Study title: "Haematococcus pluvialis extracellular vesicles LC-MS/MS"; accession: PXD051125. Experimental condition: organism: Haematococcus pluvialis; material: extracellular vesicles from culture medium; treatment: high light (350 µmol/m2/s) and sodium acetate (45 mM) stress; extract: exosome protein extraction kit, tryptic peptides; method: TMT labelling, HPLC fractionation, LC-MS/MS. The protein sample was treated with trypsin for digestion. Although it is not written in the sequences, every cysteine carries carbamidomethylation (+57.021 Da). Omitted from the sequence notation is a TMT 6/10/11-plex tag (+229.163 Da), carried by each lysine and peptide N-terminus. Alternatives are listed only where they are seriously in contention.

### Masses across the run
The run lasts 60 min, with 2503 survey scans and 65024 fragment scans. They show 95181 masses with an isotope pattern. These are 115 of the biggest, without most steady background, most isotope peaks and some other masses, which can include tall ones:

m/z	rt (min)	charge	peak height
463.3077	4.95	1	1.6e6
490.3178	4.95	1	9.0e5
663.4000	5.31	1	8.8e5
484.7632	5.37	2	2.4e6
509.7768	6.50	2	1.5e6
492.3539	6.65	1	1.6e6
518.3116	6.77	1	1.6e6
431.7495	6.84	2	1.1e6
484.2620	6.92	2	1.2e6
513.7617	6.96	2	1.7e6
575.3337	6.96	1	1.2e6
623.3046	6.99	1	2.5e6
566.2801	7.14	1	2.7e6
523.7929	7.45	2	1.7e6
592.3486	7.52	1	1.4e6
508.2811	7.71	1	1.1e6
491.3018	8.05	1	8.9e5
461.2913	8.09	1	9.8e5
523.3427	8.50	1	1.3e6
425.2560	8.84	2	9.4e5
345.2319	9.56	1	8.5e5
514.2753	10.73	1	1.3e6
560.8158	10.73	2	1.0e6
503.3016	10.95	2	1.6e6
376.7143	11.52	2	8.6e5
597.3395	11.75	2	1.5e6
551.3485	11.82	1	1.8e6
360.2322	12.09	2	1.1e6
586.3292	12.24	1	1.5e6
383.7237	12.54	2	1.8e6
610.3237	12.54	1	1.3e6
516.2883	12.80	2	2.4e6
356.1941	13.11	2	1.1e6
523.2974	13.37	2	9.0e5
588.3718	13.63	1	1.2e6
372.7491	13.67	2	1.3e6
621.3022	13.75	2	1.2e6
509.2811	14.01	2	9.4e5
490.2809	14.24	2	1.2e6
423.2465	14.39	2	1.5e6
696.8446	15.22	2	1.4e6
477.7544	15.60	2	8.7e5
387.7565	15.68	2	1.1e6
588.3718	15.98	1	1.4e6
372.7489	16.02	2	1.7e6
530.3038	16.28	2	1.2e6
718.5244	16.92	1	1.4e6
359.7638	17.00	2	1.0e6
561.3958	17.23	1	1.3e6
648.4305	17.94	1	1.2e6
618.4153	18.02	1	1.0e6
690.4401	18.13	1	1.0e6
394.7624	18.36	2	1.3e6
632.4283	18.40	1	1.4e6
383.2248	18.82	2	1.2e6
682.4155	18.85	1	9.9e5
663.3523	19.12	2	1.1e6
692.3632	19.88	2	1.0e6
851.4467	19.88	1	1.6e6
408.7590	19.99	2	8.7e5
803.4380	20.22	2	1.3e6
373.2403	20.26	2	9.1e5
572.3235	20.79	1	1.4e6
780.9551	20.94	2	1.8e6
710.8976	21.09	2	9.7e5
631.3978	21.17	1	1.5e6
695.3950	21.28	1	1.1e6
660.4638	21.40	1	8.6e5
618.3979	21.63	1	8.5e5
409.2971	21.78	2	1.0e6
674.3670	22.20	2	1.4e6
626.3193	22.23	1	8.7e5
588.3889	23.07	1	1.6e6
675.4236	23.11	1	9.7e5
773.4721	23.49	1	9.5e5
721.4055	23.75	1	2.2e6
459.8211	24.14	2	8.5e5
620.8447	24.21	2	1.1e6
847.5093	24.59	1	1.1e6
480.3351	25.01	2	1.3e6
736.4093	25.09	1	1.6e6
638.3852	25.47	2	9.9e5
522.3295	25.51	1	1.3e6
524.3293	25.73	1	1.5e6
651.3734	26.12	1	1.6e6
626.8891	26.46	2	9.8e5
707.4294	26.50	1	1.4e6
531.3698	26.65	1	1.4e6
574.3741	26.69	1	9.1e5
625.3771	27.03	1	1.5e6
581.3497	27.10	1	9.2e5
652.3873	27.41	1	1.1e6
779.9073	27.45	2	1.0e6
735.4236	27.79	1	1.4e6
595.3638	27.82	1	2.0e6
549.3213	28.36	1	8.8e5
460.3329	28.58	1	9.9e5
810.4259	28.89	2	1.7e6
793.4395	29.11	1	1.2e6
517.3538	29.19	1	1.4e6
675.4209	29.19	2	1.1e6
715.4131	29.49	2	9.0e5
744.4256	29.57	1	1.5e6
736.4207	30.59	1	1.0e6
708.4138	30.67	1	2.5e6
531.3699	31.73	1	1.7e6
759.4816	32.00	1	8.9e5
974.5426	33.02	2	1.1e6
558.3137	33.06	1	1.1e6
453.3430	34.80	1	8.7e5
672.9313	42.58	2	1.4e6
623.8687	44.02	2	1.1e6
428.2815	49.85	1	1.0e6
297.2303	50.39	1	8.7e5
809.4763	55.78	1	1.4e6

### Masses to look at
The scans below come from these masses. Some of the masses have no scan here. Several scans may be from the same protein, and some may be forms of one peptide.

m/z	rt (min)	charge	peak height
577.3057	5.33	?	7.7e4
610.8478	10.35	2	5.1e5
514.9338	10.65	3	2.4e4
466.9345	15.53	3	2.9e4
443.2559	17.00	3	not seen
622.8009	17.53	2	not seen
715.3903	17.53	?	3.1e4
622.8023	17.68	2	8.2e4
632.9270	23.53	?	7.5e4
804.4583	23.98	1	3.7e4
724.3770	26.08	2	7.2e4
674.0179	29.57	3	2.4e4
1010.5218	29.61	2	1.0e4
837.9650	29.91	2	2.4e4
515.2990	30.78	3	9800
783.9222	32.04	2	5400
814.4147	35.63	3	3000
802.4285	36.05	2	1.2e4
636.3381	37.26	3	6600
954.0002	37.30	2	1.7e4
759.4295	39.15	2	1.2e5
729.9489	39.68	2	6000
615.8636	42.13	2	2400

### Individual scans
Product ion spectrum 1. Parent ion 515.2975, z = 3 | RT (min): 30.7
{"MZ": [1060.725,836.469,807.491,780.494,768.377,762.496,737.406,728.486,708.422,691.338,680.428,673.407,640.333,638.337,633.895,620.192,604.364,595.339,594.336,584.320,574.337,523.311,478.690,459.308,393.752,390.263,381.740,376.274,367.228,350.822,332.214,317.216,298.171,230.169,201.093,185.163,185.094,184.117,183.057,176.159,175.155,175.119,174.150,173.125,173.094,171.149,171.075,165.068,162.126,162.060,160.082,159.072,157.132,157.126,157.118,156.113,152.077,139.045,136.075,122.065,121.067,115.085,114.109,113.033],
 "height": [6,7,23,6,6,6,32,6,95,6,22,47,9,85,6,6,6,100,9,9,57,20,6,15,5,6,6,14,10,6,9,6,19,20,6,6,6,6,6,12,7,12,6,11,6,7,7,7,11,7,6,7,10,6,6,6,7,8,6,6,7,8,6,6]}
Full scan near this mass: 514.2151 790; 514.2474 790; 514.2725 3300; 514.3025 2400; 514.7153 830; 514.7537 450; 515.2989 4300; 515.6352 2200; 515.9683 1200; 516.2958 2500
Best hit: HIDLVVDM[+15.9949]K
P(correct): 0.90
Marked peaks: 184.12 is b1^2, 230.17 is cleaved tag, 298.17 is b3^2, 367.23 is b1, 376.27 is y1, 459.31 is y2-64, 523.31 is y2, 574.34 is y3-64, 595.34 is b3, 638.34 is y3, 673.41 is y4-64, 680.43 is a4, 708.42 is b4, 737.41 is y4, 807.49 is b5, 836.47 is y5

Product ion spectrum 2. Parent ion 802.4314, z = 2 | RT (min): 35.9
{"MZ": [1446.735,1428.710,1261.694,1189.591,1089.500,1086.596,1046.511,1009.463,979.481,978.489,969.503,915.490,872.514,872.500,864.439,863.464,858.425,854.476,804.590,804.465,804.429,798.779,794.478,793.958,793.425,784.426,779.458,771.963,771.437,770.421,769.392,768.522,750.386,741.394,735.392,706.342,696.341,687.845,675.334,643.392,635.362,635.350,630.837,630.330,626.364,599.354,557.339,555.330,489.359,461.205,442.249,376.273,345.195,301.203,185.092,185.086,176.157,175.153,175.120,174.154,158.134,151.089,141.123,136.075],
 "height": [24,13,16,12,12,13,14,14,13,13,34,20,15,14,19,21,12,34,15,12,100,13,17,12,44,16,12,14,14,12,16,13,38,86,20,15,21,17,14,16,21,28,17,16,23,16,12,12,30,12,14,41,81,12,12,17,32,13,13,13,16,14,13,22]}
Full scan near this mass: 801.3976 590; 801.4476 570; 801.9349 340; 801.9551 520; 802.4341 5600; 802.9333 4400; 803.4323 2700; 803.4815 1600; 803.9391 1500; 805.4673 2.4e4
Best hit: DPLADIDSGDK
P(correct): 0.99
Marked peaks: 345.20 is b1, 376.27 is y1, 442.25 is b2, 555.33 is b3, 626.36 is b4, 630.33 is y10^2, 630.84 is y10^2 isotope, 635.35 is y4, 741.39 is b5, 793.43 is precursor-18^2, 854.48 is b6, 863.46 is y6, 969.50 is b7, 978.49 is y7

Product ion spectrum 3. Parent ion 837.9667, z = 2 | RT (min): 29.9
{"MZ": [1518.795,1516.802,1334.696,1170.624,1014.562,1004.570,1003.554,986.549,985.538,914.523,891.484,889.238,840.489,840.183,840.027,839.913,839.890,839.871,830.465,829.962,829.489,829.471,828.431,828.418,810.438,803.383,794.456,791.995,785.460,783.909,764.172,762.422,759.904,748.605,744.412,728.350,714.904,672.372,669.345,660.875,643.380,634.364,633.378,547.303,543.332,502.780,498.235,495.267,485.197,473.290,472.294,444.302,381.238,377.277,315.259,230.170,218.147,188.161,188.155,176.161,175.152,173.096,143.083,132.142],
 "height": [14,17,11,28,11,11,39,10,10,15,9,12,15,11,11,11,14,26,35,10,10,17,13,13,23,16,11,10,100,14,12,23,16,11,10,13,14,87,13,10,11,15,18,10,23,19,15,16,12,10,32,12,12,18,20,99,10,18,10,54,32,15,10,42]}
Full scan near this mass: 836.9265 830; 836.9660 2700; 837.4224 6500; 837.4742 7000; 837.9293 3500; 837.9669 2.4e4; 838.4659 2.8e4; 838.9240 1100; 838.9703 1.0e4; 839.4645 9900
Best hit: IEAELQEQEK
P(correct): 0.99
Marked peaks: 230.17 is cleaved tag, 315.26 is a1, 444.30 is a2, 472.29 is b2, 543.33 is b3, 633.38 is y3, 672.37 is b4, 744.41 is y4-18, 762.42 is y4, 785.46 is b5, 829.47 is precursor-17^2, 985.54 is y6-18, 986.55 is y6-17, 1003.55 is y6, 1170.62 is b8

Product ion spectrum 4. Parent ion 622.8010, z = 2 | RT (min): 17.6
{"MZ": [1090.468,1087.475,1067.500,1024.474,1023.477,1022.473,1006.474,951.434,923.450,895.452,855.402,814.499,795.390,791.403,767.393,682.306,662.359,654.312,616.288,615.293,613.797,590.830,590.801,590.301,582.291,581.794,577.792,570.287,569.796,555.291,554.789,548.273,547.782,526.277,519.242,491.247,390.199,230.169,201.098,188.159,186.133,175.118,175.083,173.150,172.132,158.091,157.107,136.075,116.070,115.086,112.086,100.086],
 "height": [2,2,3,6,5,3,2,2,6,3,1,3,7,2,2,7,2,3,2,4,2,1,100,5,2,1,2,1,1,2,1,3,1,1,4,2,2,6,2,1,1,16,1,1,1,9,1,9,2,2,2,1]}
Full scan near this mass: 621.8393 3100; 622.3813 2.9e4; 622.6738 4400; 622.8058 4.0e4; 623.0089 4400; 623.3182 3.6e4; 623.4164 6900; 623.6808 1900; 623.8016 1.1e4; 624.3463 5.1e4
Best hit: CEYLQM[+15.9949]R
P(correct): 0.99
Marked peaks: 112.09 is R-17 immonium, 136.08 is Y immonium, 157.11 is y1-18, 158.09 is y1-17, 175.12 is y1, 230.17 is cleaved tag, 390.20 is b1, 491.25 is a2, 519.24 is b2, 590.80 is precursor-64^2, 613.80 is precursor-18^2, 654.31 is a3, 662.36 is y5-64, 682.31 is b3, 767.39 is a4, 791.40 is y6-64, 795.39 is b4, 855.40 is y6, 895.45 is a5, 923.45 is b5

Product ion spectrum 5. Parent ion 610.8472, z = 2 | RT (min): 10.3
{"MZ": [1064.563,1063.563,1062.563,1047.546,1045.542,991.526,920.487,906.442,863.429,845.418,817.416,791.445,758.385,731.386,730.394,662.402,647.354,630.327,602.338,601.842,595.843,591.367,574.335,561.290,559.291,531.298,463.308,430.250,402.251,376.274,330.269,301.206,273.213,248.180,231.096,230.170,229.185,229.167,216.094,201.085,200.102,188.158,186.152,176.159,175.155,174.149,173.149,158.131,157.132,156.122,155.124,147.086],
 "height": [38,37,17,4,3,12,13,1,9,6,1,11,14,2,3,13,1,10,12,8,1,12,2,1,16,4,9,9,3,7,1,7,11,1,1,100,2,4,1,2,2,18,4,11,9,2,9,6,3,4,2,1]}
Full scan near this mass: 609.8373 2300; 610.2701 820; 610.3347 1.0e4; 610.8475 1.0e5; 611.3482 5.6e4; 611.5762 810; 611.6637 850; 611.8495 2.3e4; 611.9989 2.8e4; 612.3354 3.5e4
Best hit: AEEAQSK
P(correct): 0.99
Marked peaks: 230.17 is cleaved tag, 273.21 is a1, 301.21 is b1, 376.27 is y1, 402.25 is a2, 430.25 is b2, 463.31 is y2, 531.30 is a3, 559.29 is b3, 574.34 is y3-17, 591.37 is y3, 601.84 is precursor-18^2, 602.34 is precursor-17^2, 630.33 is b4, 662.40 is y4, 730.39 is a5, 758.39 is b5, 791.45 is y5, 845.42 is b6, 920.49 is y6

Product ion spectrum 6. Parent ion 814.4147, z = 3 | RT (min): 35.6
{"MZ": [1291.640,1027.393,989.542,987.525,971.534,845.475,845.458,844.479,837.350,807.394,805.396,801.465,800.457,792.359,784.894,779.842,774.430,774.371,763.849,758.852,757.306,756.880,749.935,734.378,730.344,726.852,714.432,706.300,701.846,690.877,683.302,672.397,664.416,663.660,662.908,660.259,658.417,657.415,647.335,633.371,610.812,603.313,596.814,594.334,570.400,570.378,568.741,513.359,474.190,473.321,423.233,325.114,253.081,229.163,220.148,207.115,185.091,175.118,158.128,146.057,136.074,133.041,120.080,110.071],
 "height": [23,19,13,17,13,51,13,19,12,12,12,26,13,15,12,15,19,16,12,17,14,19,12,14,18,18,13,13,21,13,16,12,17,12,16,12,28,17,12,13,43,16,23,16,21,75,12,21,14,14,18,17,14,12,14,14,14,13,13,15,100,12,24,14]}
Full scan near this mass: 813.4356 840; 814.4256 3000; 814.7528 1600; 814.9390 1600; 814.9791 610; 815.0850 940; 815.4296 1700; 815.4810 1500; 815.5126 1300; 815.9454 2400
Best hit: AVLTCAPDYAYGESGSPPK
P(correct): 0.99
Marked peaks: 133.04 is C(cam) immonium, 136.07 is Y immonium, 473.32 is y2, 513.36 is b3, 570.38 is y3, 657.42 is y4, 714.43 is y5, 774.43 is b5, 801.47 is y6, 845.48 is b6, 987.53 is y8, 1291.64 is b10

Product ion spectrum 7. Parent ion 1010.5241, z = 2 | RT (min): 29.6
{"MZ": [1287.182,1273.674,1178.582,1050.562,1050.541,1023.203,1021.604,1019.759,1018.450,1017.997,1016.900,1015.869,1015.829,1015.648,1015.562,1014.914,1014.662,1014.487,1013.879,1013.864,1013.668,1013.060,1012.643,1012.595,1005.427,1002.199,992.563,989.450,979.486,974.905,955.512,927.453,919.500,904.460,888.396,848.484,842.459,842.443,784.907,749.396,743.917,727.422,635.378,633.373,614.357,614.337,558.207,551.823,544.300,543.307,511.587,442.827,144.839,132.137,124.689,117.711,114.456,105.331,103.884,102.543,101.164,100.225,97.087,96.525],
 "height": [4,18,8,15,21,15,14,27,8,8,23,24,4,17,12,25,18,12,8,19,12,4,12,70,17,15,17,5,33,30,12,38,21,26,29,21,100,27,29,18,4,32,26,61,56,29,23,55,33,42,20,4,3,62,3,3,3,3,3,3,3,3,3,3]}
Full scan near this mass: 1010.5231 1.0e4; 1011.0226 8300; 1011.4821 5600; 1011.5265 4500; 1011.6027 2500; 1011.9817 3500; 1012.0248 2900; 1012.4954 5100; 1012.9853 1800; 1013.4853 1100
Best hit: QGQALDEMAVDQEK
P(correct): 0.85
Marked peaks: 543.31 is b3, 614.34 is b4, 633.37 is y3, 727.42 is b5, 842.46 is b6, 1178.58 is y8

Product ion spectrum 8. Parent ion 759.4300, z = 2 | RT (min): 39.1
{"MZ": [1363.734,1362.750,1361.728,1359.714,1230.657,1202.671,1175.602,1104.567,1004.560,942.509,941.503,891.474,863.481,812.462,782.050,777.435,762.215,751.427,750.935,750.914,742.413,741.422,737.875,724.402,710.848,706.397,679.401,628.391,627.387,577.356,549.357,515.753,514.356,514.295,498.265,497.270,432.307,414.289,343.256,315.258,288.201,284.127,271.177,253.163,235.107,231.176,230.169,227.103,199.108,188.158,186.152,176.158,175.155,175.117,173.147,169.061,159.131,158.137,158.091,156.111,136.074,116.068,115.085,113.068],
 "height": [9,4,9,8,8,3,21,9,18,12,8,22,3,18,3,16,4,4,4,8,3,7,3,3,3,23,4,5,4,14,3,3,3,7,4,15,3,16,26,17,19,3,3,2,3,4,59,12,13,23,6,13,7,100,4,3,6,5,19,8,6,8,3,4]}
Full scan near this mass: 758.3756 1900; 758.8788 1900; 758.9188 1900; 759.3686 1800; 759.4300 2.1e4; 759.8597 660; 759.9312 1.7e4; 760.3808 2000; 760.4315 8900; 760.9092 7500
Best hit: IAYEANLPEIR
P(correct): 0.99
Marked peaks: 136.07 is Y immonium, 158.09 is y1-17, 175.12 is y1, 199.11 is internal PE-28, 227.10 is internal PE, 230.17 is cleaved tag, 235.11 is internal AY, 271.18 is y2-17, 288.20 is y2, 315.26 is a1, 343.26 is b1, 414.29 is b2, 497.27 is y4-17, 514.30 is y4, 549.36 is a3, 577.36 is b3, 627.39 is y5, 706.40 is b4, 724.40 is y6-17, 741.42 is y6, 750.91 is precursor-17^2, 777.44 is b5, 812.46 is y7, 863.48 is a6, 891.47 is b6, 941.50 is y8, 1004.56 is b7, 1104.57 is y9, 1175.60 is y10, 1230.66 is b9

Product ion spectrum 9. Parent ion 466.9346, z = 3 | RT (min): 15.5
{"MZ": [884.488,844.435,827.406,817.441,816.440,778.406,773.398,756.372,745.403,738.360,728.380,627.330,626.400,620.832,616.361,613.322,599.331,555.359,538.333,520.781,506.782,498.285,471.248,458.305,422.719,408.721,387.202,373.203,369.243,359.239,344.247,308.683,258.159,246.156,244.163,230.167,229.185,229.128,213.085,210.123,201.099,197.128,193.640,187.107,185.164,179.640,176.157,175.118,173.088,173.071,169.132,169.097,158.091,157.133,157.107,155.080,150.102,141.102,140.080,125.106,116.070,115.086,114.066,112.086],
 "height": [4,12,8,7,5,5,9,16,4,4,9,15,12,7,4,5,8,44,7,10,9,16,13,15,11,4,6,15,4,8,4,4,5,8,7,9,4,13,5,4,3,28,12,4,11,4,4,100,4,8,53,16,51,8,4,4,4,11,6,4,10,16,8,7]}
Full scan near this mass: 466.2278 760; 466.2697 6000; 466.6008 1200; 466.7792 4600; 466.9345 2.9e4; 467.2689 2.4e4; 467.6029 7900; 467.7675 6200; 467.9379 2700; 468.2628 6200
Best hit: REEEAPVLAR
P(correct): 0.99
Marked peaks: 112.09 is R-17 immonium, 141.10 is internal AP-28, 157.11 is y1-18, 158.09 is y1-17, 169.10 is internal AP, 169.13 is internal PV-28, 175.12 is y1, 193.64 is b1^2, 197.13 is internal PV, 229.13 is y2-17, 246.16 is y2, 258.16 is b2^2, 359.24 is y3, 387.20 is b4^2, 422.72 is b5^2, 458.31 is y4, 471.25 is b6^2, 498.29 is b2-17, 520.78 is b7^2, 538.33 is y5-17, 555.36 is y5, 616.36 is a3, 626.40 is y6, 627.33 is b3-17, 745.40 is a4, 756.37 is b4-17, 773.40 is b4, 816.44 is a5, 827.41 is b5-17, 844.44 is b5, 884.49 is y8

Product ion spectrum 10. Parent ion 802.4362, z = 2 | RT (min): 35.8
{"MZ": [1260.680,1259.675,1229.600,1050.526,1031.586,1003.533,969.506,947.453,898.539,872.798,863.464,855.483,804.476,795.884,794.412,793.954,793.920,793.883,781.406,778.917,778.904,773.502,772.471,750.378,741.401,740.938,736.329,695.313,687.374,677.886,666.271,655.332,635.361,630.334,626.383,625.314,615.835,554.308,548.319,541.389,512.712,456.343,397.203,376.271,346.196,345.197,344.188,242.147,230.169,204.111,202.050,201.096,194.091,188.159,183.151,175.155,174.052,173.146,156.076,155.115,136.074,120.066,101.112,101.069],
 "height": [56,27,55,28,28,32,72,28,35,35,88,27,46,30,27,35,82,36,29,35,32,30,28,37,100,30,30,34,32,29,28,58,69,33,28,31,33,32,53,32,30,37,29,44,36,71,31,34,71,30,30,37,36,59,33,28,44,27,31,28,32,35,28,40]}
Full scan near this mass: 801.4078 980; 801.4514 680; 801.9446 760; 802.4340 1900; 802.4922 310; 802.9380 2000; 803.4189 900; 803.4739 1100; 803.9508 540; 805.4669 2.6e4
The same precursor as scan 2 and at about the same time. Recurring here: that scan's b1, b5, b7, y1, y4, y6 and y10^2.
Best hit: DPLADIDSGDK
P(correct): 0.99
Marked peaks: 230.17 is cleaved tag, 345.20 is b1, 376.27 is y1, 548.32 is y3, 625.31 is internal PLADID, 626.38 is b4, 630.33 is y10^2, 635.36 is y4, 741.40 is b5, 750.38 is y5, 793.92 is precursor-17^2, 863.46 is y6, 969.51 is b7, 1259.68 is y10

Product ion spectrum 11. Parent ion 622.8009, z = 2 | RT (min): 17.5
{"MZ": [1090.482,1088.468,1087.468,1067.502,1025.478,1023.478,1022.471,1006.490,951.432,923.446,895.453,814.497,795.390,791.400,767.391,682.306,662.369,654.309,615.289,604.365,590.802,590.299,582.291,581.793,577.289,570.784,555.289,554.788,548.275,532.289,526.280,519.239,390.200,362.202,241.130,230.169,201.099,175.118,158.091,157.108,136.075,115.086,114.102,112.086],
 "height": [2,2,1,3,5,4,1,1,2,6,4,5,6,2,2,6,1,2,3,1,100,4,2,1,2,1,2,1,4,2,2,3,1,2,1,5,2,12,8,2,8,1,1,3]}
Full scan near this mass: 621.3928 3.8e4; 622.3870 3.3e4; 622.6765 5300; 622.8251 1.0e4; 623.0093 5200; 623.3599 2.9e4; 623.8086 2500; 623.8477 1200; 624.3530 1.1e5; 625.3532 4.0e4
The same precursor as scan 4 and at about the same time. Shared peaks include scan 4's b1, b2, b3, b4, b5 and y1.
Best hit: CEYLQM[+15.9949]R
P(correct): 0.99
Marked peaks: 112.09 is R-17 immonium, 136.08 is Y immonium, 157.11 is y1-18, 158.09 is y1-17, 175.12 is y1, 230.17 is cleaved tag, 362.20 is a1, 390.20 is b1, 519.24 is b2, 590.80 is precursor-64^2, 654.31 is a3, 682.31 is b3, 767.39 is a4, 791.40 is y6-64, 795.39 is b4, 895.45 is a5, 923.45 is b5, 1006.49 is b6-64

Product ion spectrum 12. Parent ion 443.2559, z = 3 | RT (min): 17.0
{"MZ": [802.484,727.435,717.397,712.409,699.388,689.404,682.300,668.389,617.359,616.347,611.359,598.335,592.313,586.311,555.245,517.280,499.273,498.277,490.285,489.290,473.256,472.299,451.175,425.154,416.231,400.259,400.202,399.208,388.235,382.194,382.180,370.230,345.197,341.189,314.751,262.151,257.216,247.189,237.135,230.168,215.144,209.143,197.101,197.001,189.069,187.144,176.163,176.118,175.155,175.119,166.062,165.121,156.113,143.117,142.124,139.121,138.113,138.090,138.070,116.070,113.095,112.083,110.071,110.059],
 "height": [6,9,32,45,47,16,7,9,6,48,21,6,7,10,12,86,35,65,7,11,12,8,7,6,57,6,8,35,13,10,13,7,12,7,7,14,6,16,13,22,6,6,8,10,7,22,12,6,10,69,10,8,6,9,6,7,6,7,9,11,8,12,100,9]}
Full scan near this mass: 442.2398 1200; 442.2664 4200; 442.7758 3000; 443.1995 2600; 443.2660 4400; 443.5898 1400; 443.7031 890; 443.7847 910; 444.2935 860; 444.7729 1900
Best hit: DATVTIVHSR
P(correct): 0.99
Marked peaks: 110.07 is H immonium, 175.12 is y1, 230.17 is cleaved tag, 237.14 is internal VH, 262.15 is y2, 345.20 is b1, 382.18 is y3-17, 388.24 is a2, 399.21 is y3, 416.23 is b2, 489.29 is a3, 498.28 is y4, 499.27 is b3-18, 517.28 is b3, 598.34 is b4-18, 611.36 is y5, 616.35 is b4, 689.40 is a5, 699.39 is b5-18, 712.41 is y6, 717.40 is b5

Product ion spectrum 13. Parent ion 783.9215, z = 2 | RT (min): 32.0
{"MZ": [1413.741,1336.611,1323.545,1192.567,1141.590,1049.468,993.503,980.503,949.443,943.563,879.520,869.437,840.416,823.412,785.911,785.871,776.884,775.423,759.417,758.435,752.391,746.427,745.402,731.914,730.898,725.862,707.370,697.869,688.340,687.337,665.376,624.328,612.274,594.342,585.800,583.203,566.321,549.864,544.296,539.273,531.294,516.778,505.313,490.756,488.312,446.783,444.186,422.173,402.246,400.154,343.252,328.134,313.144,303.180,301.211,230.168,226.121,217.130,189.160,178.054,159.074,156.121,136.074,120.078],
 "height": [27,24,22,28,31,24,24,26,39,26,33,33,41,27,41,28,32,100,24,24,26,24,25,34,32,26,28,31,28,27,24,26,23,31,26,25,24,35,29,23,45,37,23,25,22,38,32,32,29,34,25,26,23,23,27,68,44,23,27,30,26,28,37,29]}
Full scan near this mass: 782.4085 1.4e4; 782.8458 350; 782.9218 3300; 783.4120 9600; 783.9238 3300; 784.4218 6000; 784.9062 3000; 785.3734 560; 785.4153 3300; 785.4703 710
Best hit: no reliable match

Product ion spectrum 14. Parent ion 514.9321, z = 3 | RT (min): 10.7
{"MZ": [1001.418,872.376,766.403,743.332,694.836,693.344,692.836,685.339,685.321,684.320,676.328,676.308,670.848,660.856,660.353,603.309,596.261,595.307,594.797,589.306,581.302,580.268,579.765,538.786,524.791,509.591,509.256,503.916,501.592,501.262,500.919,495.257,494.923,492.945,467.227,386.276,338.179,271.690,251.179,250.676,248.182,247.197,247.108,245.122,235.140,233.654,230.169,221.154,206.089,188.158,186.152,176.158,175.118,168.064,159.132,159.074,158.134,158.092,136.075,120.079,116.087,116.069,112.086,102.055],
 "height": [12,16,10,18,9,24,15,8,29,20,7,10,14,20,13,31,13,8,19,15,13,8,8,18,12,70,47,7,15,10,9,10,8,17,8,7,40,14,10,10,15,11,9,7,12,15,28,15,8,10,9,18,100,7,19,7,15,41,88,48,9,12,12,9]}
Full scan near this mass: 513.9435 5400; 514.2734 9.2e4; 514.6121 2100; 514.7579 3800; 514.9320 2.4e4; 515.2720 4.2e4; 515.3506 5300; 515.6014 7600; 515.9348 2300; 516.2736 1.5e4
Best hit: RREEFEEYR
P(correct): 0.99
Marked peaks: 102.06 is E immonium, 112.09 is R-17 immonium, 120.08 is F immonium, 136.08 is Y immonium, 158.09 is y1-17, 175.12 is y1, 230.17 is cleaved tag, 271.69 is b2^2, 338.18 is y2, 386.28 is b1, 467.23 is y3, 509.26 is precursor-17^3, 509.59 is precursor-17^3 isotope, 538.79 is b6^2, 594.80 is b7-17^2, 596.26 is y4, 603.31 is b7^2, 676.33 is b8-17^2, 743.33 is y5, 872.38 is y6, 1001.42 is y7

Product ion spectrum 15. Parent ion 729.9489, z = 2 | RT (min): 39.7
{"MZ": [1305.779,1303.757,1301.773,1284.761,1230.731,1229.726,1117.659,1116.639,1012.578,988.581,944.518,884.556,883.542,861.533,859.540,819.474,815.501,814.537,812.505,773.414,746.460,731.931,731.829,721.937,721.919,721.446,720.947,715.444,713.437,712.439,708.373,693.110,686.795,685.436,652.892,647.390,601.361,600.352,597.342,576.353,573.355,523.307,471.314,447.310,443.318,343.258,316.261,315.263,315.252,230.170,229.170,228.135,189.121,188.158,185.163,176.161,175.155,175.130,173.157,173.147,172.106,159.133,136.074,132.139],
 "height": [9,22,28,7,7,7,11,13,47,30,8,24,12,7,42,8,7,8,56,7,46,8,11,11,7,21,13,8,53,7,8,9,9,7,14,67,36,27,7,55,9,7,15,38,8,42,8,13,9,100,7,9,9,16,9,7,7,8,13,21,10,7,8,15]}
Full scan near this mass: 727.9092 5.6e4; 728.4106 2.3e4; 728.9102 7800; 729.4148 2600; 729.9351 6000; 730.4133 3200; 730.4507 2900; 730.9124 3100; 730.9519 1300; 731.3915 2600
Best hit: IQEIVAEAK
P(correct): 0.99
Marked peaks: 230.17 is cleaved tag, 443.32 is a2, 447.31 is y2, 471.31 is b2, 576.35 is y3, 600.35 is b3, 647.39 is y4, 713.44 is b4, 720.95 is precursor-18^2, 721.45 is precursor-18^2 isotope, 746.46 is y5, 812.51 is b5, 859.54 is y6, 883.54 is b6, 988.58 is y7, 1012.58 is b7, 1116.64 is y8

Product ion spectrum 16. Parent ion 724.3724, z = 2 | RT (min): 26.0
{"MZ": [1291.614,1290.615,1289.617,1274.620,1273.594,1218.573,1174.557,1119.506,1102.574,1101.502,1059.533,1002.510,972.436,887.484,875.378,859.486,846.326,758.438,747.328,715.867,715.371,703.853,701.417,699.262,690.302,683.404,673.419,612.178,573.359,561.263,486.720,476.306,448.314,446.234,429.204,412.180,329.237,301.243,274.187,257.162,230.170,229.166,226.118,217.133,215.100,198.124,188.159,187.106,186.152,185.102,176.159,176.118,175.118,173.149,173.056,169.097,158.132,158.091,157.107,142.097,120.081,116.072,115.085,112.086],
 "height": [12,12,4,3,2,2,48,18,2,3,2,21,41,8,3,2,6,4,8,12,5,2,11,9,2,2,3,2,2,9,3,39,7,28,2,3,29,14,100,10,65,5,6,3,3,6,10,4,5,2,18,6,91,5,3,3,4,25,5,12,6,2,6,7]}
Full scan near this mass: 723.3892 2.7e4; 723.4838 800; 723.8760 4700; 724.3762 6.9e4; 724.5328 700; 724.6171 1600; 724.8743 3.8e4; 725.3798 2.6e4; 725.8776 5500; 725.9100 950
Best hit: VFPQGEDGDVR
P(correct): 0.99
Marked peaks: 112.09 is R-17 immonium, 120.08 is F immonium, 157.11 is y1-18, 158.09 is y1-17, 173.06 is internal DG, 175.12 is y1, 187.11 is internal DV-28, 198.12 is internal PQ-28, 215.10 is internal DV, 226.12 is internal PQ, 230.17 is cleaved tag, 257.16 is y2-17, 274.19 is y2, 301.24 is a1, 329.24 is b1, 412.18 is internal PQGE, 429.20 is y4-17, 446.23 is y4, 448.31 is a2, 476.31 is b2, 486.72 is y9^2, 561.26 is y5, 573.36 is b3, 673.42 is a4, 683.40 is b4-18, 690.30 is y6, 701.42 is b4, 715.37 is precursor-18^2, 747.33 is y7, 758.44 is b5, 859.49 is a6, 875.38 is y8, 887.48 is b6, 972.44 is y9, 1002.51 is b7, 1059.53 is b8, 1101.50 is y10-18, 1119.51 is y10, 1174.56 is b9

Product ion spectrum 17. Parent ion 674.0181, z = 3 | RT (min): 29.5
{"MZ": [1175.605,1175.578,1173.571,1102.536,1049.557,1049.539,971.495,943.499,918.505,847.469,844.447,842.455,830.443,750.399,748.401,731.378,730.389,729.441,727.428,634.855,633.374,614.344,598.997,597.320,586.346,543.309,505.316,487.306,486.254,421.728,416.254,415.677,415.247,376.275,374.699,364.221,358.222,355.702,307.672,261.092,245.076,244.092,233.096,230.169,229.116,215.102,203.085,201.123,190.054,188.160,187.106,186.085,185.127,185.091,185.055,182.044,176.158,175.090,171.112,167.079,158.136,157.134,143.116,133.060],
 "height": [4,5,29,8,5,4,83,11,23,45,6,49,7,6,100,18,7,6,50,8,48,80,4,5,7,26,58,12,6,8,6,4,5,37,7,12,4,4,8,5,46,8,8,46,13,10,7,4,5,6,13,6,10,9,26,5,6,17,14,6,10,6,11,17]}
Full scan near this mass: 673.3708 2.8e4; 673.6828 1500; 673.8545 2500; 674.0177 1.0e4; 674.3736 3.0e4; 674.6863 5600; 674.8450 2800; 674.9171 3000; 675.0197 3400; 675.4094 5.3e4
The same neutral mass as scan 7, in a different charge state and at about the same time. Recurring here: that scan's b3, b4, b5, b6 and y3.
Best hit: QGQALDEMAVDQEK
P(correct): 0.99
Marked peaks: 143.12 is internal AV-28, 157.13 is internal AL-28, 171.11 is internal AV, 175.09 is internal MA-28, 185.13 is internal AL, 186.09 is internal GQ, 187.11 is internal VD-28, 201.12 is internal LD-28, 203.09 is internal MA, 215.10 is internal VD, 229.12 is internal LD, 230.17 is cleaved tag, 244.09 is internal DQ, 245.08 is internal DE, 376.28 is y1, 415.25 is b2, 487.31 is y2-18, 505.32 is y2, 543.31 is b3, 586.35 is a4, 597.32 is b4-17, 614.34 is b4, 633.37 is y3, 727.43 is b5, 730.39 is y4-18, 731.38 is y4-17, 748.40 is y4, 830.44 is y5-17, 842.46 is b6, 847.47 is y5, 918.51 is y6, 943.50 is a7, 971.50 is b7, 1102.54 is b8, 1173.57 is b9

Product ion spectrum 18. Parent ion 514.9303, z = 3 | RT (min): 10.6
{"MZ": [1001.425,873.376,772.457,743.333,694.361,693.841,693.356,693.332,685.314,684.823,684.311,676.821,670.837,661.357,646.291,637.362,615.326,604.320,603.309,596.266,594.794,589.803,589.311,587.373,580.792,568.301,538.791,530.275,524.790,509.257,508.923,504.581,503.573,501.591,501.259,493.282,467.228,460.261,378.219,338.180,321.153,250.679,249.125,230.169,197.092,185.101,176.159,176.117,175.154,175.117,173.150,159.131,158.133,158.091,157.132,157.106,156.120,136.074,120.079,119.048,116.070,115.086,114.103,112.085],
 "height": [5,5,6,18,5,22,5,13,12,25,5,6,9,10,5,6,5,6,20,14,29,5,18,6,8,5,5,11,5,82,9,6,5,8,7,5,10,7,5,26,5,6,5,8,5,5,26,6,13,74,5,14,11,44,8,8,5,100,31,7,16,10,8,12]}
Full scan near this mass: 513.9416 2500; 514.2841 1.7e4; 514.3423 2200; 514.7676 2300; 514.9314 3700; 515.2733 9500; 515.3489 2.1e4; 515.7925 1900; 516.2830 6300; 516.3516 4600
The same precursor as scan 14 and at about the same time. Recurring here: that scan's b6^2, b7^2, y1, y2, y3, y4, y5 and y7.
Best hit: RREEFEEYR
P(correct): 0.98
Marked peaks: 112.09 is R-17 immonium, 120.08 is F immonium, 136.07 is Y immonium, 158.09 is y1-17, 175.12 is y1, 230.17 is cleaved tag, 321.15 is y2-17, 338.18 is y2, 467.23 is y3, 508.92 is precursor-18^3, 509.26 is precursor-17^3, 530.28 is b6-17^2, 538.79 is b6^2, 594.79 is b7-17^2, 596.27 is y4, 603.31 is b7^2, 743.33 is y5, 1001.43 is y7

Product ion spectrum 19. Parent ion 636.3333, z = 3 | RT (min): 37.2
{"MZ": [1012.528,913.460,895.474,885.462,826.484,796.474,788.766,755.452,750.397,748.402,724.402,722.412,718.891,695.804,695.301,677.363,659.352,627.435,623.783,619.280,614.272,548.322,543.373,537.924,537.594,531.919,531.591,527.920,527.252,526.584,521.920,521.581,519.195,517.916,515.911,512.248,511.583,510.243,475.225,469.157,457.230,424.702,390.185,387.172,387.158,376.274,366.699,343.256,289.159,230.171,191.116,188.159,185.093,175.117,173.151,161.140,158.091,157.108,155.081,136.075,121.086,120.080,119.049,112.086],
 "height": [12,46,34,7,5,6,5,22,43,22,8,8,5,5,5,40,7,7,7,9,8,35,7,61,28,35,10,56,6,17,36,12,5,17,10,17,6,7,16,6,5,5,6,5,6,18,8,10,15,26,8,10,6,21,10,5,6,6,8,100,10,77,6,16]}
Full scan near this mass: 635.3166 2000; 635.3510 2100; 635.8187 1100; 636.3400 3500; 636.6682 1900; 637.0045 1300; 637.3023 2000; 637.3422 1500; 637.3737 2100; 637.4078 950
Best hit: VYGSNYVFAEGDK
P(correct): 0.99
Marked peaks: 120.08 is F immonium, 136.08 is Y immonium, 230.17 is cleaved tag, 376.27 is y1, 548.32 is y3, 659.35 is y4-18, 677.36 is y4, 748.40 is y5, 750.40 is b5, 885.46 is a6, 895.47 is y6, 913.46 is b6, 1012.53 is b7

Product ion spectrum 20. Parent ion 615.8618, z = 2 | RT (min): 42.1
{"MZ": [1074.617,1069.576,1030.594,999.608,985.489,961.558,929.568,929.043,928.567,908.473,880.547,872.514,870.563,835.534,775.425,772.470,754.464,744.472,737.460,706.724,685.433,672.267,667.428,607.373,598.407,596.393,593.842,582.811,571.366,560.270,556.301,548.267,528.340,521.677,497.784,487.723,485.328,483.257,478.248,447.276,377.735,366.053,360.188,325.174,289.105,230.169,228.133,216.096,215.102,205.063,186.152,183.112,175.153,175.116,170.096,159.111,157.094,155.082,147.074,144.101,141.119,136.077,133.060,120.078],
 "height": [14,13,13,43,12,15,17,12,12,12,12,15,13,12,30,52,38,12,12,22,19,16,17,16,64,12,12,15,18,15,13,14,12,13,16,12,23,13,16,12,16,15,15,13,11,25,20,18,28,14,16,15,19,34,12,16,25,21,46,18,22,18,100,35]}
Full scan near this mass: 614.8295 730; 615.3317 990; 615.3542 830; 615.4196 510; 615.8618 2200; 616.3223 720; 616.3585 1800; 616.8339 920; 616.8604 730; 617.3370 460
Best hit: AALLSSVGAVN
P(correct): 0.99
Marked peaks: 133.06 is y1, 215.10 is y2-17, 228.13 is internal VGA, 230.17 is cleaved tag, 360.19 is y4, 485.33 is b3, 598.41 is b4, 667.43 is b5-18, 685.43 is b5, 754.46 is b6-18, 772.47 is b6, 928.57 is b8, 999.61 is b9

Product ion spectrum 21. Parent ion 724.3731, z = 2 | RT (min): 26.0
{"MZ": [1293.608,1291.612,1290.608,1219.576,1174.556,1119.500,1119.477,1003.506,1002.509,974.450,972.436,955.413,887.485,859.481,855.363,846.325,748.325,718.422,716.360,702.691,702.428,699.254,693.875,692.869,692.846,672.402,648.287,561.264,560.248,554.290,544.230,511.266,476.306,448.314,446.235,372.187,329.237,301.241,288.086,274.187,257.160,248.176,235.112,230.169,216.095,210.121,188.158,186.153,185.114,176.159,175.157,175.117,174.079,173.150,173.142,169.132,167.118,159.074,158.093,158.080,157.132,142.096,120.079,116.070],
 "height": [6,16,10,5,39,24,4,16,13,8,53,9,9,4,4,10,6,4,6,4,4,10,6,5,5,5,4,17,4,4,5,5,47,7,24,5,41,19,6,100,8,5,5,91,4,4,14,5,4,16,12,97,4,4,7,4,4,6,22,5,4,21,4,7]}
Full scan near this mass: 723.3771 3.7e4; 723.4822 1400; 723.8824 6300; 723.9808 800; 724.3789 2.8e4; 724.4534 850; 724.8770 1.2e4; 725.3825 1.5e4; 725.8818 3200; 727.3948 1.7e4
The same precursor as scan 16 and at about the same time. Recurring here: that scan's b7, b9, y1, y2, y4, y5, y9 and y10.
Best hit: VFPQGEDGDVR
P(correct): 0.99
Marked peaks: 120.08 is F immonium, 158.09 is y1-17, 175.12 is y1, 230.17 is cleaved tag, 257.16 is y2-17, 274.19 is y2, 301.24 is a1, 329.24 is b1, 372.19 is y3-17, 446.24 is y4, 448.31 is a2, 476.31 is b2, 544.23 is y5-17, 560.25 is y10^2, 561.26 is y5, 859.48 is a6, 887.49 is b6, 955.41 is y9-17, 972.44 is y9, 1002.51 is b7, 1003.51 is b7 isotope, 1119.50 is y10, 1174.56 is b9

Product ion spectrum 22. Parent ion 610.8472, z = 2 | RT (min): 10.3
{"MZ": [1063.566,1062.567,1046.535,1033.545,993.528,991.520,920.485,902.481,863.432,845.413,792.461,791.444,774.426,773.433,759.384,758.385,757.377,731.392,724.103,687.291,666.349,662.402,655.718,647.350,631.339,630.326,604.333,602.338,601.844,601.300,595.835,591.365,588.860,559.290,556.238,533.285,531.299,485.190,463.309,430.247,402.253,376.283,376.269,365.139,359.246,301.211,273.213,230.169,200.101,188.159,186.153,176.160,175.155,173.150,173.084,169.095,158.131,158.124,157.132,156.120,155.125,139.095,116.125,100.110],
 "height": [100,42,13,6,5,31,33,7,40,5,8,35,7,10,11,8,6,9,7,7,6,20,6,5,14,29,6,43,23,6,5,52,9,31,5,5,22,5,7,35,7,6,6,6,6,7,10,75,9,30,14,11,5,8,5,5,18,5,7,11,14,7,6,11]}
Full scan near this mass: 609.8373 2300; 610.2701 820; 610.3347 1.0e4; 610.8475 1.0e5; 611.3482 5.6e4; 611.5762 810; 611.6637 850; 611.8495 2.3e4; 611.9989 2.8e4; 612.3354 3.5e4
Same precursor as scan 5 and at about the same time. Shared peaks include that scan's b5, b6, y1, y2, y3, y4, y5 and y6.
Best hit: AEEAQSK
P(correct): 0.98
Marked peaks: 230.17 is cleaved tag, 273.21 is a1, 359.25 is y1-17, 376.27 is y1, 402.25 is a2, 430.25 is b2, 463.31 is y2, 531.30 is a3, 559.29 is b3, 591.37 is y3, 601.84 is precursor-18^2, 602.34 is precursor-17^2, 630.33 is b4, 662.40 is y4, 758.39 is b5, 773.43 is y5-18, 774.43 is y5-17, 791.44 is y5, 845.41 is b6, 902.48 is y6-18, 920.49 is y6

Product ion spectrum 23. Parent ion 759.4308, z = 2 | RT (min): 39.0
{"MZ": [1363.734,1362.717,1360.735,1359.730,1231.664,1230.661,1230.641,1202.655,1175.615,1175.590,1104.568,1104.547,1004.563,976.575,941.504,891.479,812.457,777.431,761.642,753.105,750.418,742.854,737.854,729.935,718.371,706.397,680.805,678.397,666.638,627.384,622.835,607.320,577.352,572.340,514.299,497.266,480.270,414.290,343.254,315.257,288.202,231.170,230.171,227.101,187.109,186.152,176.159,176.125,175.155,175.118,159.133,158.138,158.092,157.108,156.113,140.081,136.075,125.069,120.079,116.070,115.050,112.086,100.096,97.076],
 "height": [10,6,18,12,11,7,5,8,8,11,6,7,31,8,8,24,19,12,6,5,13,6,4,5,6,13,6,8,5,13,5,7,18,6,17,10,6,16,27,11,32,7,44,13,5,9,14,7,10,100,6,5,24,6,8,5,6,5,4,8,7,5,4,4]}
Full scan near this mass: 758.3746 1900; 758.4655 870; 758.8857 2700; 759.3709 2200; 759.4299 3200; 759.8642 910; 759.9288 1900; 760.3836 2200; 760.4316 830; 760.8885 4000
The same precursor as scan 8 and at about the same time. The peaks in common include scan 8's y1, y2, y4, y5, y7, y8, y9 and y10.
Best hit: IAYEANLPEIR
P(correct): 0.99
Marked peaks: 112.09 is R-17 immonium, 136.08 is Y immonium, 157.11 is y1-18, 158.09 is y1-17, 175.12 is y1, 227.10 is internal PE, 230.17 is cleaved tag, 288.20 is y2, 315.26 is a1, 343.25 is b1, 414.29 is b2, 497.27 is y4-17, 514.30 is y4, 577.35 is b3, 627.38 is y5, 678.40 is a4, 706.40 is b4, 750.42 is precursor-18^2, 777.43 is b5, 812.46 is y7, 891.48 is b6, 941.50 is y8, 1004.56 is b7, 1104.57 is y9, 1175.62 is y10, 1202.66 is a9, 1230.66 is b9, 1231.66 is b9 isotope

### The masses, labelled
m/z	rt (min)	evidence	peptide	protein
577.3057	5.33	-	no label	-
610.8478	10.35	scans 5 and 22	AEEAQSK	Eukaryotic translation initiation factor 3 subunit 10 (A0A699Z2C9)
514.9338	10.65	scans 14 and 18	RREEFEEYR	Eukaryotic translation initiation factor 3 subunit 10 (A0A699Z2C9)
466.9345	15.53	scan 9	REEEAPVLAR	Eukaryotic translation initiation factor 3 subunit 10 (A0A699Z2C9)
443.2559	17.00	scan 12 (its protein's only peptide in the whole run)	DATVTIVHSR	5,10-methylenetetrahydrofolate dehydrogenase (A0A699ZQM8) (rests on one peptide)
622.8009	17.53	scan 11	CEYLQM[+15.9949]R	Eukaryotic translation initiation factor 3 subunit 10 (A0A699Z2C9)
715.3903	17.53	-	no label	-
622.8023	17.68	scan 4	CEYLQM[+15.9949]R	Eukaryotic translation initiation factor 3 subunit 10 (A0A699Z2C9)
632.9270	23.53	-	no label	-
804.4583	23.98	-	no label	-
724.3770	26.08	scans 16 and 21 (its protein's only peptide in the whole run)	VFPQGEDGDVR	LIMR family protein (A0A699YMN0) (rests on one peptide)
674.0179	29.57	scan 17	QGQALDEMAVDQEK	Eukaryotic translation initiation factor 3 subunit 10 (A0A699Z2C9)
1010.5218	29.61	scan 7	QGQALDEMAVDQEK	Eukaryotic translation initiation factor 3 subunit 10 (A0A699Z2C9)
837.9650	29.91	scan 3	IEAELQEQEK	Eukaryotic translation initiation factor 3 subunit 10 (A0A699Z2C9)
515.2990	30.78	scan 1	HIDLVVDM[+15.9949]K	Eukaryotic translation initiation factor 3 subunit 10 (A0A699Z2C9)
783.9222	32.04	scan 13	no label	-
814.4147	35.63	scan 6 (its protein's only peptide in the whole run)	AVLTCAPDYAYGESGSPPK	peptidylprolyl isomerase (A0A699ZXA4) (rests on one peptide)
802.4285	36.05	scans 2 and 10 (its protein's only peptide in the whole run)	DPLADIDSGDK	magnesium chelatase (A0A699Z482) (rests on one peptide)
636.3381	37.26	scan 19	VYGSNYVFAEGDK	SSD domain-containing protein (A0A699YLX5)
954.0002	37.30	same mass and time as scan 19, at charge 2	VYGSNYVFAEGDK	SSD domain-containing protein (A0A699YLX5)
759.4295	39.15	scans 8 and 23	IAYEANLPEIR	Vacuolar ATP synthase subunit E (A0A699ZKX1)
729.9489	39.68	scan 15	IQEIVAEAK	Vacuolar ATP synthase subunit E (A0A699ZKX1)
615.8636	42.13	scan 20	AALLSSVGAVN	Eukaryotic translation initiation factor 3 subunit 10 (A0A699Z2C9)

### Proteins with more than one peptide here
- Scans 1, 3, 4, 5, 7, 9, 11, 14, 17, 18, 20 and 22: 8 peptides of Eukaryotic translation initiation factor 3 subunit 10 (HaLaN_11983, A0A699Z2C9, Haematococcus lacustris). These scans cover residues 63-71, 110-116, 292-305, 332-342, 437-443, 568-577, 648-657 and 713-721 of its 818 residues.
- Scans 8, 15 and 23: 2 peptides of Vacuolar ATP synthase subunit E (HaLaN_21015, A0A699ZKX1, Haematococcus lacustris). These scans cover residues 89-97 and 212-222 of its 229 residues.